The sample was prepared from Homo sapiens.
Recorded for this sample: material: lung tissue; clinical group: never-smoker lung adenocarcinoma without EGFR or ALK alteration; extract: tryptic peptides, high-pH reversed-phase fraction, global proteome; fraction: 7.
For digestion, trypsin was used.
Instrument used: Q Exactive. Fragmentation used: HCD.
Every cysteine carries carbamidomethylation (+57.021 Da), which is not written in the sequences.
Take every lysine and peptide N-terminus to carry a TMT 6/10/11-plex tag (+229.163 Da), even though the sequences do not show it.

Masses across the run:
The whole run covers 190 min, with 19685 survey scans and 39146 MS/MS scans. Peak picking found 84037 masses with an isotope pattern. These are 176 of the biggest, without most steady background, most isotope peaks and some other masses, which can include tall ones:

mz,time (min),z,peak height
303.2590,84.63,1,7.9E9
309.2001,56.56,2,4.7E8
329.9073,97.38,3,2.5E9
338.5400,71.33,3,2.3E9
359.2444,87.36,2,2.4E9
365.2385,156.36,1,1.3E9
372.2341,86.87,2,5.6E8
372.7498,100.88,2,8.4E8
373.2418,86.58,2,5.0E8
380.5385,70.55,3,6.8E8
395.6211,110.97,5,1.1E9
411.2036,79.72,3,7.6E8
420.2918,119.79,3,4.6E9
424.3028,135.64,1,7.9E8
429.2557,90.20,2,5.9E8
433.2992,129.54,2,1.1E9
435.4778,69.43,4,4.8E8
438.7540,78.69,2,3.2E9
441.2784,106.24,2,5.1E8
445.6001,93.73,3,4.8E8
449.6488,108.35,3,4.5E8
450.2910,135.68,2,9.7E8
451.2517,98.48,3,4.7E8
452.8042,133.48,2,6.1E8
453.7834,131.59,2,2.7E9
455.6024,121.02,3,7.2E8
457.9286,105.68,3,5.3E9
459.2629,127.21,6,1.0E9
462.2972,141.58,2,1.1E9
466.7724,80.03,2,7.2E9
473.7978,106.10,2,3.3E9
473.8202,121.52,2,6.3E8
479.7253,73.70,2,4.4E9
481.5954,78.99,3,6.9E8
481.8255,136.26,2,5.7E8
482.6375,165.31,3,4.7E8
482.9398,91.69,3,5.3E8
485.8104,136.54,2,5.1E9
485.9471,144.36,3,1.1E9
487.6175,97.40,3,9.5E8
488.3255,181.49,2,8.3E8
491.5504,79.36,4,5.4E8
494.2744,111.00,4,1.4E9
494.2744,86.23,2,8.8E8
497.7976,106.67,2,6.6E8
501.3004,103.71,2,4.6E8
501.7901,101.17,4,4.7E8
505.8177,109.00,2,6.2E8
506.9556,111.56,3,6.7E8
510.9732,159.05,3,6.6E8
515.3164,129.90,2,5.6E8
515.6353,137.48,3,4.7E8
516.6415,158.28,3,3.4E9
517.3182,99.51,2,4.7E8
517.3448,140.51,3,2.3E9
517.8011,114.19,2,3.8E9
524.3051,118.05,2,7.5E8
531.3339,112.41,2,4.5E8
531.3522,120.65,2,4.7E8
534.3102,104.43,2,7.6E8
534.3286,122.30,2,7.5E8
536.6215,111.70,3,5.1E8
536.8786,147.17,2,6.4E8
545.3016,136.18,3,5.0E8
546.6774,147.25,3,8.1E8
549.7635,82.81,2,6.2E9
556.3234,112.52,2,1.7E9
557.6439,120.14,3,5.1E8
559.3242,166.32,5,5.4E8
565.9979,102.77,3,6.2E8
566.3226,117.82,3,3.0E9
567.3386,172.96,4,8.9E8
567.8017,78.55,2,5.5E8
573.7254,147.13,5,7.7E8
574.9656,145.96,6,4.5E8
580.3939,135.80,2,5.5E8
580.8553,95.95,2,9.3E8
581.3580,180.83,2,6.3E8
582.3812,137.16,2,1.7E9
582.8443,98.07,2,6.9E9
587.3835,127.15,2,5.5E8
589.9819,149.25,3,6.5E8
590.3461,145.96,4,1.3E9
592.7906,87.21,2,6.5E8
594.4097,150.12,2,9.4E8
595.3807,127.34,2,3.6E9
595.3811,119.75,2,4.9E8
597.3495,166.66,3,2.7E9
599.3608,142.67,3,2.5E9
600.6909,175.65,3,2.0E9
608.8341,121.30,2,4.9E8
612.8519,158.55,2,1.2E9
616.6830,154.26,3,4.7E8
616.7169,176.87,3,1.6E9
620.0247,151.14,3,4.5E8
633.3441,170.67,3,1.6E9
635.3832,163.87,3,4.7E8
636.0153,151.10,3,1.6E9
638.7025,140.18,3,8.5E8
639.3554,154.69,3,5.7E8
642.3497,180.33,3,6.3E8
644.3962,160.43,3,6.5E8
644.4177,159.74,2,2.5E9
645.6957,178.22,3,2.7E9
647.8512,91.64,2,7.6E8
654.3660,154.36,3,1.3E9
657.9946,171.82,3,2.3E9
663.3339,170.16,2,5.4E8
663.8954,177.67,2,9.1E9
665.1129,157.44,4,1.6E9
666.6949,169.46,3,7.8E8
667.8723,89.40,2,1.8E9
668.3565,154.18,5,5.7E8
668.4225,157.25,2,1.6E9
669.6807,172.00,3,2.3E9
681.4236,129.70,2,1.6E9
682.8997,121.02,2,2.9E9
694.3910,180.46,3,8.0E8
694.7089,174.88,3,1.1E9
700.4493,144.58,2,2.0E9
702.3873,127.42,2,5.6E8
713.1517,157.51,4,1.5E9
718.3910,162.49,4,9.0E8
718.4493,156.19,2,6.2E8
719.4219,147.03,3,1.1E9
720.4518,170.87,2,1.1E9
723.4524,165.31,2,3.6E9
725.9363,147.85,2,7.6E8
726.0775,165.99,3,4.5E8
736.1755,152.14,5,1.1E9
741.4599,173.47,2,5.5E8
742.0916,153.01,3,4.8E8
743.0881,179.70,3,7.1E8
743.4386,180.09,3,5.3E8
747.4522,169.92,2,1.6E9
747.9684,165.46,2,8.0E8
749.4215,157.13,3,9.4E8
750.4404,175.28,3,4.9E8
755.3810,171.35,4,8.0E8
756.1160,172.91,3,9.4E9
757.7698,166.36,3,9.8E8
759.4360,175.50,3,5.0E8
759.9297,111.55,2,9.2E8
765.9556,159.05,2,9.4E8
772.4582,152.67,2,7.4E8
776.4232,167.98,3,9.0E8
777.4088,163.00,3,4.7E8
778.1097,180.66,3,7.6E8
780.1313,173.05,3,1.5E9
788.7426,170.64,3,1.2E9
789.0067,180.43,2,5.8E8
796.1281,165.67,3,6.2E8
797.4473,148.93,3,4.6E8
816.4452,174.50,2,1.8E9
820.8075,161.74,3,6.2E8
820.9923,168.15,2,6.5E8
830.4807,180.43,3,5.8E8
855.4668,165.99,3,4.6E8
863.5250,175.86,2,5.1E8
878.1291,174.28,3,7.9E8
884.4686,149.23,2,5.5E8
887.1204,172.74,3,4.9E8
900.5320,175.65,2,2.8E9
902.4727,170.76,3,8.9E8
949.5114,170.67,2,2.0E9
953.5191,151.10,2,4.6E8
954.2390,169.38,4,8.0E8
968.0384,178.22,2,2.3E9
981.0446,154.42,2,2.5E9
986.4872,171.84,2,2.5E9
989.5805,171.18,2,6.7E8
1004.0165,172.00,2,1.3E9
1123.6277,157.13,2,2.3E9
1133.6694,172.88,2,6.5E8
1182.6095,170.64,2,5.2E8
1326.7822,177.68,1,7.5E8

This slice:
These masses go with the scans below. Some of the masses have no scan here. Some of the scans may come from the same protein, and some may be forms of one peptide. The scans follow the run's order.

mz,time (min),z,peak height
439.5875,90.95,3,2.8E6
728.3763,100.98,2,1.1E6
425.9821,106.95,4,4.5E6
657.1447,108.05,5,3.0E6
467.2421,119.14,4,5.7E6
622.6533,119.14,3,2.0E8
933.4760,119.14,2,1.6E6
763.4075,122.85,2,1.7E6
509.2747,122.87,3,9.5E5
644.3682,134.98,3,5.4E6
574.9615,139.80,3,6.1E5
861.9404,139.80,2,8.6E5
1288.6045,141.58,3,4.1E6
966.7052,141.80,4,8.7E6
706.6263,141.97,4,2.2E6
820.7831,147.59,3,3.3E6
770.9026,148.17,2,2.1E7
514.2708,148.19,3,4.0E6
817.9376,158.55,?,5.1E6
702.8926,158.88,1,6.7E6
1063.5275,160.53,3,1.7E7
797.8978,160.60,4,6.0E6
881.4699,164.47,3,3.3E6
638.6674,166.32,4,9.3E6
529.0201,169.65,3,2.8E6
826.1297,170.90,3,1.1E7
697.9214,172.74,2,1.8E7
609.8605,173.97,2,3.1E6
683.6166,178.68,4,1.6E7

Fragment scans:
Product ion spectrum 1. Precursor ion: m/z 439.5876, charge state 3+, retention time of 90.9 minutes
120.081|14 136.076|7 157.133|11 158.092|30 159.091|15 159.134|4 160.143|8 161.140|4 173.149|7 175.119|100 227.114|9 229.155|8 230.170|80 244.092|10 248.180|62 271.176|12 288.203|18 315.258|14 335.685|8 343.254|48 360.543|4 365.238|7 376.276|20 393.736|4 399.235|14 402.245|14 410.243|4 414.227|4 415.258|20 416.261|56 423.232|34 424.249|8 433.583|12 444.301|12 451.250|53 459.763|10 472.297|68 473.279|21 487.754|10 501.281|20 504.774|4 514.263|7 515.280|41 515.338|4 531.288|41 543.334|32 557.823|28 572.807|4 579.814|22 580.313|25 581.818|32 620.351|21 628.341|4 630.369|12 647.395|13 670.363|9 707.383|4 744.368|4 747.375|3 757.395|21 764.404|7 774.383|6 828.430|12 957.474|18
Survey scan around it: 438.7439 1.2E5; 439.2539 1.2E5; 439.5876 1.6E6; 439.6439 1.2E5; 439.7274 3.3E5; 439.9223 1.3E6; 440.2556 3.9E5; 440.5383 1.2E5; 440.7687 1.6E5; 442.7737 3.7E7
Peaks accounted for:
158.092	y1-NH3+
175.119	y1+
230.170	cleaved tag
244.092	int. DQ
271.176	y2-NH3+
288.203	y2+
315.258	a1+
335.685	y5-NH3++
343.254	b1+
393.736	b5++
399.235	y3-NH3+
414.227	y7-H2O++
416.261	y3+
423.232	y7++
433.583	prec-H2O+++
444.301	a2+
451.250	b6++
472.297	b2+
487.754	y8++
514.263	y4-NH3+
515.280	b7++
515.338	a3+
531.288	y4+
543.334	b3+
630.369	b4+
670.363	y5-NH3+
757.395	y6-NH3+
828.430	y7-NH3+
957.474	y8-NH3+
Suggested sequence: LEASRDQLR
How sure: 99%

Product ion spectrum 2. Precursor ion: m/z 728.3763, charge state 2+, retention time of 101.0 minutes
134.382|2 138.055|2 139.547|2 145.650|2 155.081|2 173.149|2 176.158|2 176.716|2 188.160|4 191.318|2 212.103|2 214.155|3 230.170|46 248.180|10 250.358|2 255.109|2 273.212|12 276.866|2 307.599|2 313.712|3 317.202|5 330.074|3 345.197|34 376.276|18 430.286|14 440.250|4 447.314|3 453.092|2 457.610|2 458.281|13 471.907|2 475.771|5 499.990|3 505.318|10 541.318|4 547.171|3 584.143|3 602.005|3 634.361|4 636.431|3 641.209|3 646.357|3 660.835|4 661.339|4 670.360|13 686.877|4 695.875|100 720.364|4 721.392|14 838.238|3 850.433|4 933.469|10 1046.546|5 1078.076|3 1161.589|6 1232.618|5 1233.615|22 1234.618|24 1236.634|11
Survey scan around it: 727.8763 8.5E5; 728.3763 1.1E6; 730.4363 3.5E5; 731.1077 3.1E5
Peaks accounted for:
230.170	cleaved tag
317.202	a1+
345.197	b1+
376.276	y1+
430.286	a2+
458.281	b2+
505.318	y2+
541.318	b3-CH4SO+
634.361	y3+
670.360	b4-CH4SO+
695.875	prec-CH4SO++
721.392	y4+
850.433	y5+
933.469	y6-CH4SO+
Suggested sequence: DLM(+15.99)ESEEK picked at isotope +1
How sure: 99%

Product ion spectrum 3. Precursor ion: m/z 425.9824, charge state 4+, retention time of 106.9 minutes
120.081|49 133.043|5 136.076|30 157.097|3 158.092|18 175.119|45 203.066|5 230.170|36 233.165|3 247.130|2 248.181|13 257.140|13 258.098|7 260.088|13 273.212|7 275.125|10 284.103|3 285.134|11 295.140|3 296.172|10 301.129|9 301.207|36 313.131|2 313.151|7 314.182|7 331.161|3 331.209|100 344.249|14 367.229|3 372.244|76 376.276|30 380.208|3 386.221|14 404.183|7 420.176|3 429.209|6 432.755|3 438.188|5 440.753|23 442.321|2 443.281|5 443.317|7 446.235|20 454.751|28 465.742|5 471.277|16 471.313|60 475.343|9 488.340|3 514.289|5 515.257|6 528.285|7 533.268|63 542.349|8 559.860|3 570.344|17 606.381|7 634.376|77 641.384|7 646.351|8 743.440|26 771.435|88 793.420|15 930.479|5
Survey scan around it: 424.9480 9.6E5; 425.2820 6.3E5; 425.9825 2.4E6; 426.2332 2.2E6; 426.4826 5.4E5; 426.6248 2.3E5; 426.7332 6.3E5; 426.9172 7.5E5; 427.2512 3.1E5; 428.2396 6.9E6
Peaks accounted for:
120.081	imm. F
136.076	imm. Y
157.097	int. GV
158.092	y1-NH3+
175.119	y1+
203.066	int. SD
230.170	cleaved tag
247.130	int. HH-CO
257.140	int. HF-CO
260.088	int. SDG
273.212	a1+
275.125	int. HH
285.134	int. HF
301.129	int. YH
301.207	b1+
314.182	y3-NH3+
331.209	y3+
344.249	a2+
372.244	b2+
386.221	b5++
429.209	y4-NH3+
438.188	int. YHH
443.317	a3+
446.235	y4+
454.751	b6++
465.742	y8++
471.313	b3+
515.257	y5-H2O+
528.285	b7++
533.268	y5+
606.381	a4+
634.376	b4+
646.351	y6+
743.440	a5+
771.435	b5+
793.420	y7+
930.479	y8+
Suggested sequence: AAVYHHFISDGVR
How sure: 99%

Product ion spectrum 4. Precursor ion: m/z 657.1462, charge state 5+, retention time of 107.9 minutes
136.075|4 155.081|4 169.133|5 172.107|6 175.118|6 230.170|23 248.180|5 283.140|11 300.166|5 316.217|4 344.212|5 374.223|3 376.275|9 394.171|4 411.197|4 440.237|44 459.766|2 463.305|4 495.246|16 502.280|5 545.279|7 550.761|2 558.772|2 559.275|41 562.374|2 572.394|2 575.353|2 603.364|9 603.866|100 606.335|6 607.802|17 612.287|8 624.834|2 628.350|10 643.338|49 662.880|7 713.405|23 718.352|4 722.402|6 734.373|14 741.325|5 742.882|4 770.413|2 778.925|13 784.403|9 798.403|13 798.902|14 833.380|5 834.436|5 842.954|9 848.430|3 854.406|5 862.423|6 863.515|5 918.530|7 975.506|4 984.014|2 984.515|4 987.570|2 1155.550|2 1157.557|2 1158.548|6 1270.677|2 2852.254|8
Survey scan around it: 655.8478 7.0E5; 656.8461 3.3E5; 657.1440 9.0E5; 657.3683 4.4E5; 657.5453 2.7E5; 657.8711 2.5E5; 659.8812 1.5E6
Peaks accounted for:
155.081	int. PG
175.118	y1+
230.170	cleaved tag
283.140	int. PGQ
374.223	b2+
411.197	int. PGQQ
440.237	y4+
495.246	b7++
502.280	b3+
550.761	b8-NH3++
559.275	b8++
572.394	int. TLK
606.335	y9++
607.802	b9++
612.287	y6+
662.880	y10++
713.405	y11++
718.352	b5+
734.373	b12++
741.325	y7+
770.413	y12-NH3++
778.925	y12++
798.403	b13++
798.902	b13++ M+1
833.380	b6+
834.436	y13-NH3++
842.954	y13++
854.406	y8+
862.423	b14++
975.506	y16-NH3++
984.014	y16++
984.515	y16++ M+1
Suggested sequence: SGQSEDRQPVPGQQMTLKIEGDHGAR picked at isotope +2
How sure: 99%

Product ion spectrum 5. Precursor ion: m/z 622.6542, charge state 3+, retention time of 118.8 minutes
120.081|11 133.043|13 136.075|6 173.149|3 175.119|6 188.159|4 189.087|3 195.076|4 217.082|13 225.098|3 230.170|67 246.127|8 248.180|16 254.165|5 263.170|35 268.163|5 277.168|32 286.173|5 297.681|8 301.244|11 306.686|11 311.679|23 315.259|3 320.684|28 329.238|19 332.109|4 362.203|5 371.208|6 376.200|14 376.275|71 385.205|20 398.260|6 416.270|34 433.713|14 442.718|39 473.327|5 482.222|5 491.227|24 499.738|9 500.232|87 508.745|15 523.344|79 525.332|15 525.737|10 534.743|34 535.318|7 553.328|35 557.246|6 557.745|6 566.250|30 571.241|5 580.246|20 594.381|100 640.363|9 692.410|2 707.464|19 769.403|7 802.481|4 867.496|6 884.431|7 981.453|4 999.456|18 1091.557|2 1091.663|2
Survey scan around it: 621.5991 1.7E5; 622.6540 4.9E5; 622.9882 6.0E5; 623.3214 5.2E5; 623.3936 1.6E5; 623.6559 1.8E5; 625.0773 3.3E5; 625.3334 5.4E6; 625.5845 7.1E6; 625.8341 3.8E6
Peaks accounted for:
120.081	imm. F
133.043	imm. C(cam)
189.087	int. SE-CO
217.082	int. SE
225.098	int. SH
230.170	cleaved tag
268.163	b3-H2O++
277.168	b3++
301.244	a1+
311.679	b4-H2O++
320.684	b4++
329.238	b1+
332.109	int. SED
376.200	b5-H2O++
376.275	y1+
385.205	b5++
398.260	b2-H2O+
416.270	b2+
433.713	b6-H2O++
442.718	b6++
491.227	b7-H2O++
500.232	b7++
523.344	y2+
525.332	a3+
535.318	b3-H2O+
553.328	b3+
571.241	b8-H2O++
580.246	b8++
594.381	y3+
640.363	b4+
707.464	y4+
769.403	b5+
867.496	y5+
884.431	b6+
981.453	b7-H2O+
999.456	b7+
Suggested sequence: VSHSEDDCLAFK
How sure: 99%

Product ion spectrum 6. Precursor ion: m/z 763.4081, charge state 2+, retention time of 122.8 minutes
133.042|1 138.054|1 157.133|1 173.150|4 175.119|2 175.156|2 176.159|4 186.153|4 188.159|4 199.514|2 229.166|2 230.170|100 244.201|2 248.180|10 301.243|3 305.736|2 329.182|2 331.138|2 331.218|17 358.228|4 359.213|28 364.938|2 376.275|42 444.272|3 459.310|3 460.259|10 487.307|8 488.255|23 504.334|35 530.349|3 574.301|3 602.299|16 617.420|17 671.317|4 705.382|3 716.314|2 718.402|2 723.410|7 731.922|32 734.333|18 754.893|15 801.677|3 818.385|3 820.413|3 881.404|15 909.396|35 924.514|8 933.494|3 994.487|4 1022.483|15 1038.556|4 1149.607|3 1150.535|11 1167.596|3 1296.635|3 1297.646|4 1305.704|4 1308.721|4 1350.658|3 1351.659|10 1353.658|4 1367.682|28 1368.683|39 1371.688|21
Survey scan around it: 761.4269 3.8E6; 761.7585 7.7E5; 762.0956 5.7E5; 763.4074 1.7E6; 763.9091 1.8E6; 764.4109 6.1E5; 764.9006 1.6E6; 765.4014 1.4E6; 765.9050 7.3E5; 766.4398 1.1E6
Peaks accounted for:
133.042	imm. C(cam)
230.170	cleaved tag
331.218	a1+
359.213	b1+
376.275	y1+
460.259	a2+
487.307	y2-NH3+
488.255	b2+
504.334	y2+
574.301	a3+
602.299	b3+
617.420	y3+
754.893	prec-NH3++
881.404	a5+
909.396	b5+
924.514	y5+
994.487	a6+
1022.483	b6+
1038.556	y6+
1150.535	b7+
1167.596	y7+
Suggested sequence: EENCFIQK
How sure: 99%

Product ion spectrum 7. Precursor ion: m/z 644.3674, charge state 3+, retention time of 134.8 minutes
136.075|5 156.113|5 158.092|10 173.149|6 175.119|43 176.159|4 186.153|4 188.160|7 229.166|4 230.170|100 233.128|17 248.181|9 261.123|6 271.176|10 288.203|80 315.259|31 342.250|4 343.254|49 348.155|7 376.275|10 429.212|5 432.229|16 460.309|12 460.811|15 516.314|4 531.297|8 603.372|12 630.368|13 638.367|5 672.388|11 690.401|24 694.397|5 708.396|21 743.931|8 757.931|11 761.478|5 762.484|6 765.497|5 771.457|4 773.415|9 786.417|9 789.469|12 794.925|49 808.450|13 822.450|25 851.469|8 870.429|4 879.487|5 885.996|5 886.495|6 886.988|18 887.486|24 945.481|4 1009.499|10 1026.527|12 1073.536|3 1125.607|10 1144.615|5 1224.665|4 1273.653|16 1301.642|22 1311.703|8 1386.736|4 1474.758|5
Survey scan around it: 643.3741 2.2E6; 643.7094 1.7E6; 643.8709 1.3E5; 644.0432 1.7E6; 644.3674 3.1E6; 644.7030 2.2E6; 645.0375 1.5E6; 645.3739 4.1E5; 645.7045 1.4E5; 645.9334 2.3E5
Peaks accounted for:
136.075	imm. Y
158.092	y1-NH3+
175.119	y1+
230.170	cleaved tag
233.128	int. PY-CO
261.123	int. PY
271.176	y2-NH3+
288.203	y2+
315.259	a1+
343.254	b1+
348.155	int. PYS
516.314	y4+
603.372	b3+
638.367	prec-H2O+++
672.388	b4-H2O+
690.401	b4+
708.396	b10++
757.931	b11++
761.478	a5+
771.457	b5-H2O+
773.415	y6+
786.417	y13-NH3++
789.469	b5+
794.925	y13++
822.450	b12++
870.429	y7-NH3+
1026.527	y8-NH3+
1125.607	y9-NH3+
1224.665	y10-NH3+
1311.703	y11-NH3+
1474.758	y12-NH3+
Suggested sequence: LPYSVVRNEQVEIR
How sure: 99%

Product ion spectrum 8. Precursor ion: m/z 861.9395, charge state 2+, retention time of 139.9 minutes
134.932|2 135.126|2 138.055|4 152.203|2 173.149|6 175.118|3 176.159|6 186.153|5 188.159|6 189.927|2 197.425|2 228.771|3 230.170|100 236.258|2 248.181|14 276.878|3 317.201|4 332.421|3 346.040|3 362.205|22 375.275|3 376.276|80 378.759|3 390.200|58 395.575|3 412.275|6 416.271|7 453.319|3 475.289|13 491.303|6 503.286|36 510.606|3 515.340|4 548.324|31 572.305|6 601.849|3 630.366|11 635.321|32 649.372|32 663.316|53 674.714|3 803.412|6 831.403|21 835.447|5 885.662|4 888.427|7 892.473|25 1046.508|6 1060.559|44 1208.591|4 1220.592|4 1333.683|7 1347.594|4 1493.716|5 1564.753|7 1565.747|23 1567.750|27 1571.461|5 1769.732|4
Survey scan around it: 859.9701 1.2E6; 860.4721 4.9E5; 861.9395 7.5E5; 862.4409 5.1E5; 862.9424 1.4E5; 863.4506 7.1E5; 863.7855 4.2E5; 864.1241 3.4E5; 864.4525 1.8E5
Peaks accounted for:
230.170	cleaved tag
362.205	a1+
376.276	y1+
390.200	b1+
475.289	a2+
491.303	y2+
503.286	b2+
548.324	y3+
635.321	a3+
649.372	y4+
663.316	b3+
803.412	a5+
831.403	b5+
835.447	y5+
888.427	b6+
892.473	y6+
1060.559	y8+
1220.592	y9+
1333.683	y10+
1347.594	b10+
Suggested sequence: CLCPAGWTGDK
How sure: 99%

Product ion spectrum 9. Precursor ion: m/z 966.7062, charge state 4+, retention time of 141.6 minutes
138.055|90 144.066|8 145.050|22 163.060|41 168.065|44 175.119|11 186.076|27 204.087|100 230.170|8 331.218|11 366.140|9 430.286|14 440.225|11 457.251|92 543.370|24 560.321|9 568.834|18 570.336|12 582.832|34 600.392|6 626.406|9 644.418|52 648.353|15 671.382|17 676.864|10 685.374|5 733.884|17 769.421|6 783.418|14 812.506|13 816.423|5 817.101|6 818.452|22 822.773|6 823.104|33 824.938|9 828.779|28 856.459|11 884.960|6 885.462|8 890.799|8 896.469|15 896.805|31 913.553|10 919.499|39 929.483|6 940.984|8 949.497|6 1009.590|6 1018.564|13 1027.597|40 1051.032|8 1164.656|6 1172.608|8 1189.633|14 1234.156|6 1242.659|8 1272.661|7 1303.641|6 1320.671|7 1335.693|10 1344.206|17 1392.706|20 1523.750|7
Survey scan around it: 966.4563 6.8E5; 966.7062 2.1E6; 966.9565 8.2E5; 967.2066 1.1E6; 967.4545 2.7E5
Peaks accounted for:
138.055	HexNAc fragment
144.066	HexNAc fragment
168.065	HexNAc-2H2O
175.119	y1+
186.076	HexNAc-H2O
204.087	HexNAc
230.170	cleaved tag
331.218	b1+
366.140	HexHexNAc
430.286	b2+
440.225	y4-NH3+
457.251	y4+
543.370	b3+
570.336	y5+
582.832	b9++
626.406	b4-H2O+
644.418	b4+
648.353	b10++
671.382	y6+
676.864	b11++
733.884	b12++
783.418	b13++
812.506	b6+
818.452	y7+
824.938	b14-H2O++
828.779	Y0+++
896.469	Y1+++
896.805	Y1+++ M+1
913.553	b7+
919.499	y8+
1009.590	b8-H2O+
1018.564	y9+
1027.597	b8+
1164.656	b9+
1172.608	y11-NH3+
1189.633	y11+
1242.659	Y0++
1303.641	y12-NH3+
1320.671	y12+
1335.693	b11-NH3+
1344.206	Y1++
Suggested sequence: TVLTPATNHMGN(+1378.48)VTFTIPANR picked at isotope +1
How sure: 90%

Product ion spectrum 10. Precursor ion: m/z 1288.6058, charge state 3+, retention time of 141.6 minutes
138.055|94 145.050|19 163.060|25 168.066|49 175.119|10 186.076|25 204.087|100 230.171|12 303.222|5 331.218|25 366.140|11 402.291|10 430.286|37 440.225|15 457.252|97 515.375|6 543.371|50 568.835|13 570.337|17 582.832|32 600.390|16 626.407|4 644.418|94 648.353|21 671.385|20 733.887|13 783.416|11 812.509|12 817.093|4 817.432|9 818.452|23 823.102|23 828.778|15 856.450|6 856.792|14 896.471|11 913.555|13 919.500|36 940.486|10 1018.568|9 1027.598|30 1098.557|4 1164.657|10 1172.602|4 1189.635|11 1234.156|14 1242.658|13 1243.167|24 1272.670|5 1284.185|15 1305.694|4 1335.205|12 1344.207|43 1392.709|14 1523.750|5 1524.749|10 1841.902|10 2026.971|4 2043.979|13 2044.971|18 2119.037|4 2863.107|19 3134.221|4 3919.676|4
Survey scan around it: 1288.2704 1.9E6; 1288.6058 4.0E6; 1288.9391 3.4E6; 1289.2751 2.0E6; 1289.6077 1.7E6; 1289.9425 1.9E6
Peaks accounted for:
138.055	HexNAc fragment
168.066	HexNAc-2H2O
175.119	y1+
186.076	HexNAc-H2O
204.087	HexNAc
230.171	cleaved tag
303.222	a1+
331.218	b1+
366.140	HexHexNAc
402.291	a2+
430.286	b2+
440.225	y4-NH3+
457.252	y4+
515.375	a3+
543.371	b3+
570.337	y5+
582.832	b9++
626.407	b4-H2O+
644.418	b4+
648.353	b10++
671.385	y6+
733.887	b12++
783.416	b13++
812.509	b6+
818.452	y7+
828.778	Y0+++
896.471	Y1+++
913.555	b7+
919.500	y8+
1018.568	y9+
1027.598	b8+
1164.657	b9+
1172.602	y11-NH3+
1189.635	y11+
1242.658	Y0++
1243.167	Y0++ M+1
1344.207	Y1++
Suggested sequence: TVLTPATNHMGN(+1378.48)VTFTIPANR picked at isotope +1
How sure: 90%

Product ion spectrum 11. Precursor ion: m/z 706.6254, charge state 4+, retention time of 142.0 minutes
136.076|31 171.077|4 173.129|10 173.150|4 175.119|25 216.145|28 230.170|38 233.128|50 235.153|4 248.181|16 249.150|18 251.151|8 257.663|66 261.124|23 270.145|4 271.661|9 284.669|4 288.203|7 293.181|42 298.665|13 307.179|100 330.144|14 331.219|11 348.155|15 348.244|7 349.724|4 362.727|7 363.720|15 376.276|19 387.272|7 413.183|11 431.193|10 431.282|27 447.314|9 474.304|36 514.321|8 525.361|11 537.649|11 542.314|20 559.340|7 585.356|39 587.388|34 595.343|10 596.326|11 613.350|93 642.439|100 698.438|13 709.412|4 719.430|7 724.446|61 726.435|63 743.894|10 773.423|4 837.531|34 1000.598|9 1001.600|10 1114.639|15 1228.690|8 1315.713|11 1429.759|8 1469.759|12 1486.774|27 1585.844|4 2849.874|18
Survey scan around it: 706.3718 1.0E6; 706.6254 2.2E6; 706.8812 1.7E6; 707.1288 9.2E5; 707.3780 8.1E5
Peaks accounted for:
136.076	imm. Y
175.119	y1+
230.170	cleaved tag
288.203	y2+
330.144	int. PYS-H2O
331.219	b1+
348.155	int. PYS
362.727	y6++
387.272	y3+
474.304	y4+
542.314	b3-CH4SO+
587.388	y5+
613.350	b4-CH4SO+
724.446	y6+
726.435	b5-CH4SO+
743.894	y13++
837.531	y7+
1000.598	y8+
1001.600	y8+ M+1
1114.639	y9+
1228.690	y10+
1315.713	y11+
1429.759	y12+
1469.759	y13-NH3+
1486.774	y13+
1585.844	y14+
Suggested sequence: TM(+15.99)QALPYSTVGNSNNYLHLSVLR
How sure: 99%

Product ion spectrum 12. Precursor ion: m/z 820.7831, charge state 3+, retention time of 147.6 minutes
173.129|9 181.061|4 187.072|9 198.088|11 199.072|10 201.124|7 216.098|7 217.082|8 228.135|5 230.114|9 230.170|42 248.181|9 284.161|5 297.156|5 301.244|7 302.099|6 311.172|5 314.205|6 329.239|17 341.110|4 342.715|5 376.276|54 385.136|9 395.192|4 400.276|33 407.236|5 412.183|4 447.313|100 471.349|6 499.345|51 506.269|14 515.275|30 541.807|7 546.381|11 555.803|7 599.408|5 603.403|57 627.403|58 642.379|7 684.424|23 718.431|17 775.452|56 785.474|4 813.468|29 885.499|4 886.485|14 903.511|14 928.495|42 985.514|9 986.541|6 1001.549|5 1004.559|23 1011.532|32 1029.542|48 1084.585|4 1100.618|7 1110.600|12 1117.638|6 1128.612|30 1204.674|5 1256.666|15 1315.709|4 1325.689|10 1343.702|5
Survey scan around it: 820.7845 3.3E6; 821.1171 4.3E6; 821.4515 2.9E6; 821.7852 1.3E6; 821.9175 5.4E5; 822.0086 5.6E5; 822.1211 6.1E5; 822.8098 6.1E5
Peaks accounted for:
173.129	int. TV-CO
187.072	int. GE
198.088	int. QS-H2O
199.072	int. DT-H2O
201.124	int. TV
216.098	int. QS
217.082	int. DT
228.135	int. VQ
230.114	int. TQ
230.170	cleaved tag
301.244	a1+
302.099	int. GED
329.239	b1+
376.276	y1+
400.276	b2+
447.313	y2+
471.349	a3+
499.345	b3+
546.381	y3+
599.408	a4+
603.403	y4+
627.403	b4+
684.424	b5+
718.431	y5+
775.452	y6+
785.474	a6+
813.468	b6+
885.499	y7-H2O+
886.485	y7-NH3+
903.511	y7+
928.495	b7+
986.541	y8-H2O+
1001.549	a8+
1004.559	y8+
1011.532	b8-H2O+
1029.542	b8+
1100.618	y9-NH3+
1110.600	b9-H2O+
1117.638	y9+
1128.612	b9+
1204.674	y10+
1256.666	b10+
1315.709	y11-NH3+
1325.689	b11-H2O+
1343.702	b11+
Suggested sequence: VAVQGEDTVQSLTQGDGVAK
How sure: 99%

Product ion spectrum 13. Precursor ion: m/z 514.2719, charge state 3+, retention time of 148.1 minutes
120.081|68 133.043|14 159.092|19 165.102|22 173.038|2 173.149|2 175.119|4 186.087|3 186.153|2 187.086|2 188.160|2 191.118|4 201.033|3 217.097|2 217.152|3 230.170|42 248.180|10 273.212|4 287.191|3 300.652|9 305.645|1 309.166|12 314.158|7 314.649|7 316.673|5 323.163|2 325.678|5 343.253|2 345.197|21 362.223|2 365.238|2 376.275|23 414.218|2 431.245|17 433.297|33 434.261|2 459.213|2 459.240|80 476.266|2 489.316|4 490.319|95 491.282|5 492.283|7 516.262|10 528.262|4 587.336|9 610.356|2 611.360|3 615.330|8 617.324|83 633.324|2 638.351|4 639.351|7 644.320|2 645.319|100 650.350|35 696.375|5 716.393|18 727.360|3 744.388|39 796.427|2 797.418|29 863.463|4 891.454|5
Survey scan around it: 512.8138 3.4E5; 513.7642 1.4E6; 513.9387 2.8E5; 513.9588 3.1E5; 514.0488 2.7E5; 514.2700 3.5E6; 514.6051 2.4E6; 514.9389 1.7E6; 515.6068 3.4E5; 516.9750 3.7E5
Peaks accounted for:
120.081	imm. F
133.043	imm. C(cam)
159.092	imm. W
217.152	y2++
230.170	cleaved tag
325.678	y4++
345.197	b1+
376.275	y1+
431.245	a2+
433.297	y2+
459.240	b2+
490.319	y3+
617.324	a3+
633.324	y4-NH3+
645.319	b3+
650.350	y4+
716.393	a4+
727.360	b4-NH3+
744.388	b4+
797.418	y5+
863.463	a5+
891.454	b5+
Suggested sequence: DNWVFCGGK
How sure: 99%

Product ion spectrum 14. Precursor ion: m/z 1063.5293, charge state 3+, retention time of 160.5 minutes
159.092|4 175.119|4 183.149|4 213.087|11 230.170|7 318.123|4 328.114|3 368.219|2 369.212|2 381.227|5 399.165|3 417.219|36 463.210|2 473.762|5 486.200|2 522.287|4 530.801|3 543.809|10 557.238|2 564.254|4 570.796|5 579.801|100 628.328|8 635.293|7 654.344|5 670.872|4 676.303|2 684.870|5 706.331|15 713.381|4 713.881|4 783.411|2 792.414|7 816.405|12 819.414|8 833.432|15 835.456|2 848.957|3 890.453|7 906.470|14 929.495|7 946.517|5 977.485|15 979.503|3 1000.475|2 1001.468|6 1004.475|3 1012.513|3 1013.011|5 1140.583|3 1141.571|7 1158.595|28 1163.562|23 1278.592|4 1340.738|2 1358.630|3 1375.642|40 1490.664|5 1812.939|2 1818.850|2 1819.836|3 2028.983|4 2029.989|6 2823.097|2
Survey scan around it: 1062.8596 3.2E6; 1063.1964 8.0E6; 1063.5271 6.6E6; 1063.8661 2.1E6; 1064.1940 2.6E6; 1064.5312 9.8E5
Peaks accounted for:
159.092	imm. W
175.119	y1+
213.087	int. PD
230.170	cleaved tag
318.123	y2-NH3+
328.114	int. DPD
369.212	int. PIGT
399.165	int. PDW
417.219	b6++
463.210	y3+
473.762	b7++
486.200	int. PDWS
522.287	b8++
557.238	int. PDWSA
564.254	y4+
570.796	b9-H2O++
579.801	b9++
628.328	b10++
635.293	y5+
684.870	b11++
706.331	y6+
713.381	b12++
713.881	b12++ M+1
783.411	b14-H2O++
792.414	b14++
816.405	b6-NH3+
819.414	y7+
833.432	b6+
848.957	b15++
890.453	y8+
906.470	b16++
929.495	b7-NH3+
946.517	b7+
977.485	y9+
1012.513	b18++
1013.011	b18++ M+1
1140.583	b9-H2O+
1141.571	b9-NH3+
1158.595	b9+
1163.562	y10+
1278.592	y11+
1375.642	y12+
1490.664	y13+
1818.850	y17+
2028.983	y19+
2029.989	y19+ M+1
Suggested sequence: STSRGDLPDPIGTGLDPDWSAIAATQCR picked at isotope +2
How sure: 99%

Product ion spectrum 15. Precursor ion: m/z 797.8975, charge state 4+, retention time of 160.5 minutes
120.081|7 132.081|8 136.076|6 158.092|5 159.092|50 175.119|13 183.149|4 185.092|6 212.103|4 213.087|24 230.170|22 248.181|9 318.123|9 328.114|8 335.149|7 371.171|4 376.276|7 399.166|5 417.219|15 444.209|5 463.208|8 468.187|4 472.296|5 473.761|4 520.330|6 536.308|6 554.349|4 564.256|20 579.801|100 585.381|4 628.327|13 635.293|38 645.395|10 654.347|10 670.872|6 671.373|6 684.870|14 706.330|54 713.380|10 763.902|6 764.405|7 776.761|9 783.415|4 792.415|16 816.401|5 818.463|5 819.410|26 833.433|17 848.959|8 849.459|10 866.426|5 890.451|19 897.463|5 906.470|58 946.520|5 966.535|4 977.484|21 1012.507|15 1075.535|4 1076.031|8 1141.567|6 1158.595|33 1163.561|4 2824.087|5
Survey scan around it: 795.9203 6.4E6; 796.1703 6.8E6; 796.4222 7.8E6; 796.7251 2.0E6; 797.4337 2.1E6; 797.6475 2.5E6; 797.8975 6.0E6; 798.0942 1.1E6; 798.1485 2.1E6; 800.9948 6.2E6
Peaks accounted for:
158.092	y1-NH3+
159.092	imm. W
175.119	y1+
185.092	int. PD-CO
213.087	int. PD
230.170	cleaved tag
318.123	y2-NH3+
328.114	int. DPD
335.149	y2+
399.166	int. PDW
417.219	b6++
463.208	y3+
473.761	b7++
564.256	y4+
579.801	b9++
628.327	b10++
635.293	y5+
684.870	b11++
706.330	y6+
713.380	b12++
763.902	b13++
764.405	b13++ M+1
783.415	b14-H2O++
792.415	b14++
816.401	b6-NH3+
819.410	y7+
833.433	b6+
848.959	b15++
849.459	b15++ M+1
890.451	y8+
897.463	b16-H2O++
906.470	b16++
946.520	b7+
977.484	y9+
1012.507	b18++
1141.567	b9-NH3+
1158.595	b9+
1163.561	y10+
Suggested sequence: STSRGDLPDPIGTGLDPDWSAIAATQCR picked at isotope +2
How sure: 99%

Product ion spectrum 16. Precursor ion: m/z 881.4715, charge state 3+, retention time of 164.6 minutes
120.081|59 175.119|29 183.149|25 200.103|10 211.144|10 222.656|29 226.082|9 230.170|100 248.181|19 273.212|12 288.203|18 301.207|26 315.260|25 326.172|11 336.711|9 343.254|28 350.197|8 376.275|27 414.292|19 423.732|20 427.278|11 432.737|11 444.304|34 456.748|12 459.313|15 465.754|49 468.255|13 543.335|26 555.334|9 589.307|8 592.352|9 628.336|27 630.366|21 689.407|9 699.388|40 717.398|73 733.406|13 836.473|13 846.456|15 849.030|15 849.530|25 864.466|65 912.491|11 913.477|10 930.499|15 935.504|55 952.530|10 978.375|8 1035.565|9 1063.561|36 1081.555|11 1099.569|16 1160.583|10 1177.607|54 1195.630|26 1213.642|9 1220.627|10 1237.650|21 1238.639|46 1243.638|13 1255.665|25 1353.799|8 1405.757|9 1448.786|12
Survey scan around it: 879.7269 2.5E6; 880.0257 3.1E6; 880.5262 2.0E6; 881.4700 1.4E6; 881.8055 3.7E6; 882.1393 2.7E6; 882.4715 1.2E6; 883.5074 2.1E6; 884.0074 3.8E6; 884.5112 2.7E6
Peaks accounted for:
120.081	imm. F
175.119	y1+
183.149	int. PL-CO
200.103	int. AQ
211.144	int. PL
222.656	y3++
230.170	cleaved tag
273.212	a1+
288.203	y2+
301.207	b1+
326.172	int. PLD
336.711	y5++
414.292	b2+
427.278	y3-NH3+
444.304	y3+
456.748	y7-H2O++
465.754	y7++
543.335	b3+
628.336	y10++
630.366	b4+
689.407	a5+
699.388	b5-H2O+
717.398	b5+
733.406	y12++
836.473	a6+
846.456	b6-H2O+
864.466	b6+
912.491	y7-H2O+
913.477	y7-NH3+
930.499	y7+
935.504	b7+
1035.565	a8+
1063.561	b8+
1160.583	b9-NH3+
1177.607	b9+
1237.650	y10-H2O+
1238.639	y10-NH3+
1255.665	y10+
1448.786	y12-NH3+
Suggested sequence: ALESSFAQNPLPLDEELDRLR
How sure: 99%

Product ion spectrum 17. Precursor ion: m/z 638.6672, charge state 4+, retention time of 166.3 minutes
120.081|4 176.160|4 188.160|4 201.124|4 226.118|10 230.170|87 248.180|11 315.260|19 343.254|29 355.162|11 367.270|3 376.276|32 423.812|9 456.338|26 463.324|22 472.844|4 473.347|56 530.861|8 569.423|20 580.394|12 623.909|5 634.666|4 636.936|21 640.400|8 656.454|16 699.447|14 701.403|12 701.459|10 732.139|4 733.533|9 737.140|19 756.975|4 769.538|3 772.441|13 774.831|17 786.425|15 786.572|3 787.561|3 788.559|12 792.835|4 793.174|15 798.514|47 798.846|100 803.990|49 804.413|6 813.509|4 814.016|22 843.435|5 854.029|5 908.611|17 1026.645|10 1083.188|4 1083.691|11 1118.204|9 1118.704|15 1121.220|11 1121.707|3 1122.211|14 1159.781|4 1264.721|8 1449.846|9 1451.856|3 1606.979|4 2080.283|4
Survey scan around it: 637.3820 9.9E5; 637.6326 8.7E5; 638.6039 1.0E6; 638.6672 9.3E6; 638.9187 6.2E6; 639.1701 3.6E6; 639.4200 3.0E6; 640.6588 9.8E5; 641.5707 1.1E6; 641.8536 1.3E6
Peaks accounted for:
201.124	int. IS
226.118	int. PQ
230.170	cleaved tag
315.260	a1+
343.254	b1+
355.162	int. PQE
367.270	y2++
376.276	y1+
423.812	y3++
456.338	b2+
463.324	b6++
473.347	y4++
530.861	y5++
569.423	b3+
580.394	y6++
636.936	y7++
640.400	b9++
656.454	b4+
699.447	y14+++
701.459	y8++
733.533	y2+
737.140	y15+++
756.975	y9-NH3++
769.538	b5+
803.990	b12++
814.016	y10++
908.611	b6-NH3+
1159.781	y6+
1606.979	b12+
Suggested sequence: ILISLRPQELVDVIKK
How sure: 99%

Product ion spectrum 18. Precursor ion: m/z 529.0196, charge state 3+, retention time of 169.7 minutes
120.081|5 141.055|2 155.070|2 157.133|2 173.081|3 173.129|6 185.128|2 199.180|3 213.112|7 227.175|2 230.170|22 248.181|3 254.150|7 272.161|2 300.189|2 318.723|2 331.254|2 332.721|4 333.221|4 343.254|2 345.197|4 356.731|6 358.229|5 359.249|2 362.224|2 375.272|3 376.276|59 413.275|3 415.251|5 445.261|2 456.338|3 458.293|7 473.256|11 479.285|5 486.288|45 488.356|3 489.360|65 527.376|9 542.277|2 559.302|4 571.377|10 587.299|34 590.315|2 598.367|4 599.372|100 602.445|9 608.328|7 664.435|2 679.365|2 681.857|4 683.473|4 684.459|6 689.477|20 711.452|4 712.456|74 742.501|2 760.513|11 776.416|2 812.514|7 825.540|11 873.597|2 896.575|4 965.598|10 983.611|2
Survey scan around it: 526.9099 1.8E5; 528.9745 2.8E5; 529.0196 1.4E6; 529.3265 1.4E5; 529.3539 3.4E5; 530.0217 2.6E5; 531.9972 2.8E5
Peaks accounted for:
157.133	int. AI-CO
185.128	int. AI
199.180	int. II-CO
227.175	int. II
230.170	cleaved tag
254.150	int. IAS-H2O
272.161	int. IAS
358.229	b1+
359.249	y1-NH3+
376.276	y1+
415.251	b2+
458.293	a3+
486.288	b3+
489.360	y2+
571.377	a4+
599.372	b4+
602.445	y3+
684.459	a5+
689.477	y4+
712.456	b5+
742.501	y5-H2O+
760.513	y5+
825.540	b6+
873.597	y6+
896.575	b7+
965.598	b8-H2O+
983.611	b8+
Suggested sequence: QGAIIIASLIK
How sure: 99%

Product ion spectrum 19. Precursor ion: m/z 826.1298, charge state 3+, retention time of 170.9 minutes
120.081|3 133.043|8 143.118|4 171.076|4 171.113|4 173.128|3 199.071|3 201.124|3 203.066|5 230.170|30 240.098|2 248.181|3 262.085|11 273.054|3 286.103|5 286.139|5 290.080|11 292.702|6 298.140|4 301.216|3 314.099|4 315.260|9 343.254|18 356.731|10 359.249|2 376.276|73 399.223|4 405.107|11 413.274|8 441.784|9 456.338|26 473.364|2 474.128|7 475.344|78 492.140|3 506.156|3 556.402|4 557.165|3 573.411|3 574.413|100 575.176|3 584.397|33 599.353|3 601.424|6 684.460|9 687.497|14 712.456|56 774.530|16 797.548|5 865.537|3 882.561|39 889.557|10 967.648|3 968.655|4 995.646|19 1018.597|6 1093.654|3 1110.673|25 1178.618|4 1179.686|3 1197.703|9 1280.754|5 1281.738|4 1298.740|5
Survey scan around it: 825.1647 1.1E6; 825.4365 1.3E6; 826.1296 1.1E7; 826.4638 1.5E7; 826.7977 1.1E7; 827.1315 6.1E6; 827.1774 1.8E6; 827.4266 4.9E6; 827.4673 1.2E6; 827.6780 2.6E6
Peaks accounted for:
133.043	imm. C(cam)
143.118	int. LG-CO
171.113	int. LG
173.128	int. SI-CO
201.124	int. SI
203.066	int. DS
230.170	cleaved tag
262.085	int. TC
286.139	int. GLD
290.080	int. CE
315.260	a1+
343.254	b1+
359.249	y1-NH3+
376.276	y1+
399.223	int. LGLD
405.107	int. CED
456.338	b2+
475.344	y2+
492.140	int. CEDS
506.156	int. TCED
556.402	a3+
574.413	y3+
584.397	b3+
684.460	a4+
687.497	y4+
712.456	b4+
774.530	y5+
865.537	b6-NH3+
882.561	b6+
889.557	y6+
967.648	a7+
968.655	a7+ M+1
995.646	b7+
1018.597	y7+
1093.654	b8-NH3+
1110.673	b8+
1179.686	b9-H2O+
1197.703	b9+
Suggested sequence: ILQQLGLDSTCEDSIVVK
How sure: 99%

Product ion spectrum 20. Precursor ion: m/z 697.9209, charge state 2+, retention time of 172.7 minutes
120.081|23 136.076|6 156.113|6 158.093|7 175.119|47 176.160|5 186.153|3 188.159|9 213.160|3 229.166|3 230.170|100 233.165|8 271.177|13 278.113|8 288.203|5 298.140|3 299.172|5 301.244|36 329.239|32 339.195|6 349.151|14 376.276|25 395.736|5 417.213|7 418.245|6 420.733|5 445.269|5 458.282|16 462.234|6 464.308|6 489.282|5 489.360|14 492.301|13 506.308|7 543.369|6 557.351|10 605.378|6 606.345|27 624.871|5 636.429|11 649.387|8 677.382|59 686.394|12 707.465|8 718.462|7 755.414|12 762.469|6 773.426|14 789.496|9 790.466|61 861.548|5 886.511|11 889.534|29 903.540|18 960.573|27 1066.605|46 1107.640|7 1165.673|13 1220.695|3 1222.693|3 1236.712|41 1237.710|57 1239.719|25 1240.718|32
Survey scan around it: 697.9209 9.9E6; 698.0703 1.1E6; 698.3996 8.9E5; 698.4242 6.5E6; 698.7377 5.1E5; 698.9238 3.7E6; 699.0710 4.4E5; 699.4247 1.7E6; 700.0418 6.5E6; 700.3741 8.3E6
Peaks accounted for:
120.081	imm. F
136.076	imm. Y
158.093	y1-NH3+
175.119	y1+
213.160	int. LV
230.170	cleaved tag
271.177	y2-NH3+
278.113	int. YN
288.203	y2+
299.172	int. NAL
301.244	a1+
329.239	b1+
349.151	int. YNA
418.245	y3-NH3+
462.234	int. YNAL
464.308	a2+
489.282	y4-NH3+
492.301	b2+
506.308	y4+
605.378	y5+
606.345	b3+
649.387	a4+
677.382	b4+
718.462	y6+
762.469	a5+
789.496	y7+
790.466	b5+
886.511	y8-NH3+
889.534	b6+
903.540	y8+
960.573	b7+
1066.605	y9+
1107.640	b8+
Suggested sequence: VYNALVAFIR
How sure: 99%

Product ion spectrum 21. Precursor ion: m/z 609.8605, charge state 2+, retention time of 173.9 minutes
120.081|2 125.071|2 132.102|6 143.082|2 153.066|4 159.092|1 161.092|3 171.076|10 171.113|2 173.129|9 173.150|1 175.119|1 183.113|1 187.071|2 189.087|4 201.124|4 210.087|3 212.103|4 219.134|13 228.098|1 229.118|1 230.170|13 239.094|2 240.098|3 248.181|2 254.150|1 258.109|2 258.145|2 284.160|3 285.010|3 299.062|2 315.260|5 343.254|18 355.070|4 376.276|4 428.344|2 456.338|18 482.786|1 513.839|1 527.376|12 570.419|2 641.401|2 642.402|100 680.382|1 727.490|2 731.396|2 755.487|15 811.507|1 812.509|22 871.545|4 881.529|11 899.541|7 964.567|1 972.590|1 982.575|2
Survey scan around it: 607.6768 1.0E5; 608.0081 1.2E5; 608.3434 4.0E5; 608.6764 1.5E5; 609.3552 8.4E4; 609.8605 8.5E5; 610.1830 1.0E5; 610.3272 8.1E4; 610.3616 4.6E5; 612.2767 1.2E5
Peaks accounted for:
132.102	y1+
161.092	int. ST-CO
171.076	int. ST-H2O
171.113	int. LG
187.071	int. AD
189.087	int. ST
201.124	y2-H2O+
219.134	y2+
229.118	int. DL
230.170	cleaved tag
258.145	int. LGS
315.260	a1+
343.254	b1+
428.344	a2+
456.338	b2+
527.376	b3+
642.402	b4+
727.490	a5+
755.487	b5+
812.509	b6+
871.545	a7+
881.529	b7-H2O+
899.541	b7+
982.575	b8-H2O+
Suggested sequence: LIADLGSTSI
How sure: 99%

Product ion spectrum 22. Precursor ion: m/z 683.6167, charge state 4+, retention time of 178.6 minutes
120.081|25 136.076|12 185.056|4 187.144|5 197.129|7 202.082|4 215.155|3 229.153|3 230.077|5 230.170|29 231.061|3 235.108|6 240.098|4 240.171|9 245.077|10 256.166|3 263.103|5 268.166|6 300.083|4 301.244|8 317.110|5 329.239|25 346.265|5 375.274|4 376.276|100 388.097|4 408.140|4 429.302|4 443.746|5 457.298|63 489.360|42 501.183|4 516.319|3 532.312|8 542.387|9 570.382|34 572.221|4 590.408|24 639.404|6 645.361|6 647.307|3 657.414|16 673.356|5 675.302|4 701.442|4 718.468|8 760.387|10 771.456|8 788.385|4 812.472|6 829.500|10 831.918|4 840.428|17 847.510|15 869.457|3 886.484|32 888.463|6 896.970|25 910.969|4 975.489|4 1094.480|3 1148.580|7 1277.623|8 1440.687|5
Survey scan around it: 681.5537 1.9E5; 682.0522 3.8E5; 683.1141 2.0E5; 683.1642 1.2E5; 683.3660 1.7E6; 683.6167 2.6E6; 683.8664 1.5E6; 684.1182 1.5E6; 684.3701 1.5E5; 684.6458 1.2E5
Peaks accounted for:
120.081	imm. F
136.076	imm. Y
202.082	int. SN
230.077	int. ND
230.170	cleaved tag
235.108	int. DF-CO
245.077	int. DE
263.103	int. DF
301.244	a1+
317.110	int. SND
329.239	b1+
376.276	y1+
408.140	int. DEY
429.302	a2+
457.298	b2+
489.360	y2+
516.319	y7++
542.387	a3+
570.382	b3+
590.408	y3+
639.404	b4-H2O+
657.414	b4+
701.442	y4-NH3+
718.468	y4+
771.456	b5+
829.500	y5-H2O+
847.510	y5+
869.457	b6-NH3+
886.484	b6+
1148.580	b8+
1277.623	b9+
1440.687	b10+
Suggested sequence: VQLSNDFDEYIM(+15.99)AIEQTIK
How sure: 90%

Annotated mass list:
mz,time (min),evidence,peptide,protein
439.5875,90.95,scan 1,LEASRDQLR,TARS2
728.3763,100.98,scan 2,DLM(+15.99)ESEEK picked at isotope +1,ITPR3
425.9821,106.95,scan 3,AAVYHHFISDGVR,C3
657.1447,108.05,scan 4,SGQSEDRQPVPGQQMTLKIEGDHGAR picked at isotope +2,C3
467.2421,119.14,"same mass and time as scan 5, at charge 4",VSHSEDDCLAFK,C3
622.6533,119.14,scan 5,VSHSEDDCLAFK,C3
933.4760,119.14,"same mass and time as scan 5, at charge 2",VSHSEDDCLAFK,C3
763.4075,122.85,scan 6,EENCFIQK,C3
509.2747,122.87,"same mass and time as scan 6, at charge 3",EENCFIQK,C3
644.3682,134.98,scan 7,LPYSVVRNEQVEIR,C3
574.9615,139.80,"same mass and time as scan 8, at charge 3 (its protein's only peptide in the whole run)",CLCPAGWTGDK,MEGF6 (rests on one peptide)
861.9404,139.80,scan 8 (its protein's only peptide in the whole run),CLCPAGWTGDK,MEGF6 (rests on one peptide)
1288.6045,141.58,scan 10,TVLTPATNHMGN(+1378.48)VTFTIPANR picked at isotope +1,C3
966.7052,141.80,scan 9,TVLTPATNHMGN(+1378.48)VTFTIPANR picked at isotope +1,C3
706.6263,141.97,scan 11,TM(+15.99)QALPYSTVGNSNNYLHLSVLR,C3
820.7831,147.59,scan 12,VAVQGEDTVQSLTQGDGVAK,C3
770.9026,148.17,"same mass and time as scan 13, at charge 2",DNWVFCGGK,FAM3C
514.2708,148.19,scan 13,DNWVFCGGK,FAM3C
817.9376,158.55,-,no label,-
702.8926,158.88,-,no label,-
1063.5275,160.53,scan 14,STSRGDLPDPIGTGLDPDWSAIAATQCR picked at isotope +2,ITPR3
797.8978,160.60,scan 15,STSRGDLPDPIGTGLDPDWSAIAATQCR picked at isotope +2,ITPR3
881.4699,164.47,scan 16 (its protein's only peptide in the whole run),ALESSFAQNPLPLDEELDRLR,ZHX3 (rests on one peptide)
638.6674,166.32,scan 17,ILISLRPQELVDVIKK,ITPR3
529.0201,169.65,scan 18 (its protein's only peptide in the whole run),QGAIIIASLIK,CRPPA (rests on one peptide)
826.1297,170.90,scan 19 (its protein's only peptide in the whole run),ILQQLGLDSTCEDSIVVK,HKDC1 (rests on one peptide)
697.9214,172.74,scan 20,VYNALVAFIR,TARS2
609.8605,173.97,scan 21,LIADLGSTSI,FAM3C
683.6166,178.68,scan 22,VQLSNDFDEYIM(+15.99)AIEQTIK,C3

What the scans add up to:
- Scans 1 and 20: 2 peptides of Threonine--tRNA ligase, mitochondrial (TARS2, Q9BW92). These scans cover residues 198-206 and 331-340 of its 718 residues.
- Scans 2, 14, 15 and 17: 3 peptides of Inositol 1,4,5-trisphosphate-gated calcium channel ITPR3 (ITPR3, Q14573). These scans cover residues 1653-1660, 1700-1727 and 2016-2031 of its 2671 residues.
- Scans 3, 4, 5, 6, 7, 9, 10, 11, 12 and 22: 9 peptides of Complement C3 (C3, P01024). These scans cover residues 74-94, 389-408, 440-462, 567-592, 835-848, 914-926, 1451-1462, 1515-1522 and 1552-1570 of its 1663 residues.
- Scans 13 and 21: 2 peptides of Protein FAM3C (FAM3C, Q92520). These scans cover residues 164-173 and 180-188 of its 227 residues.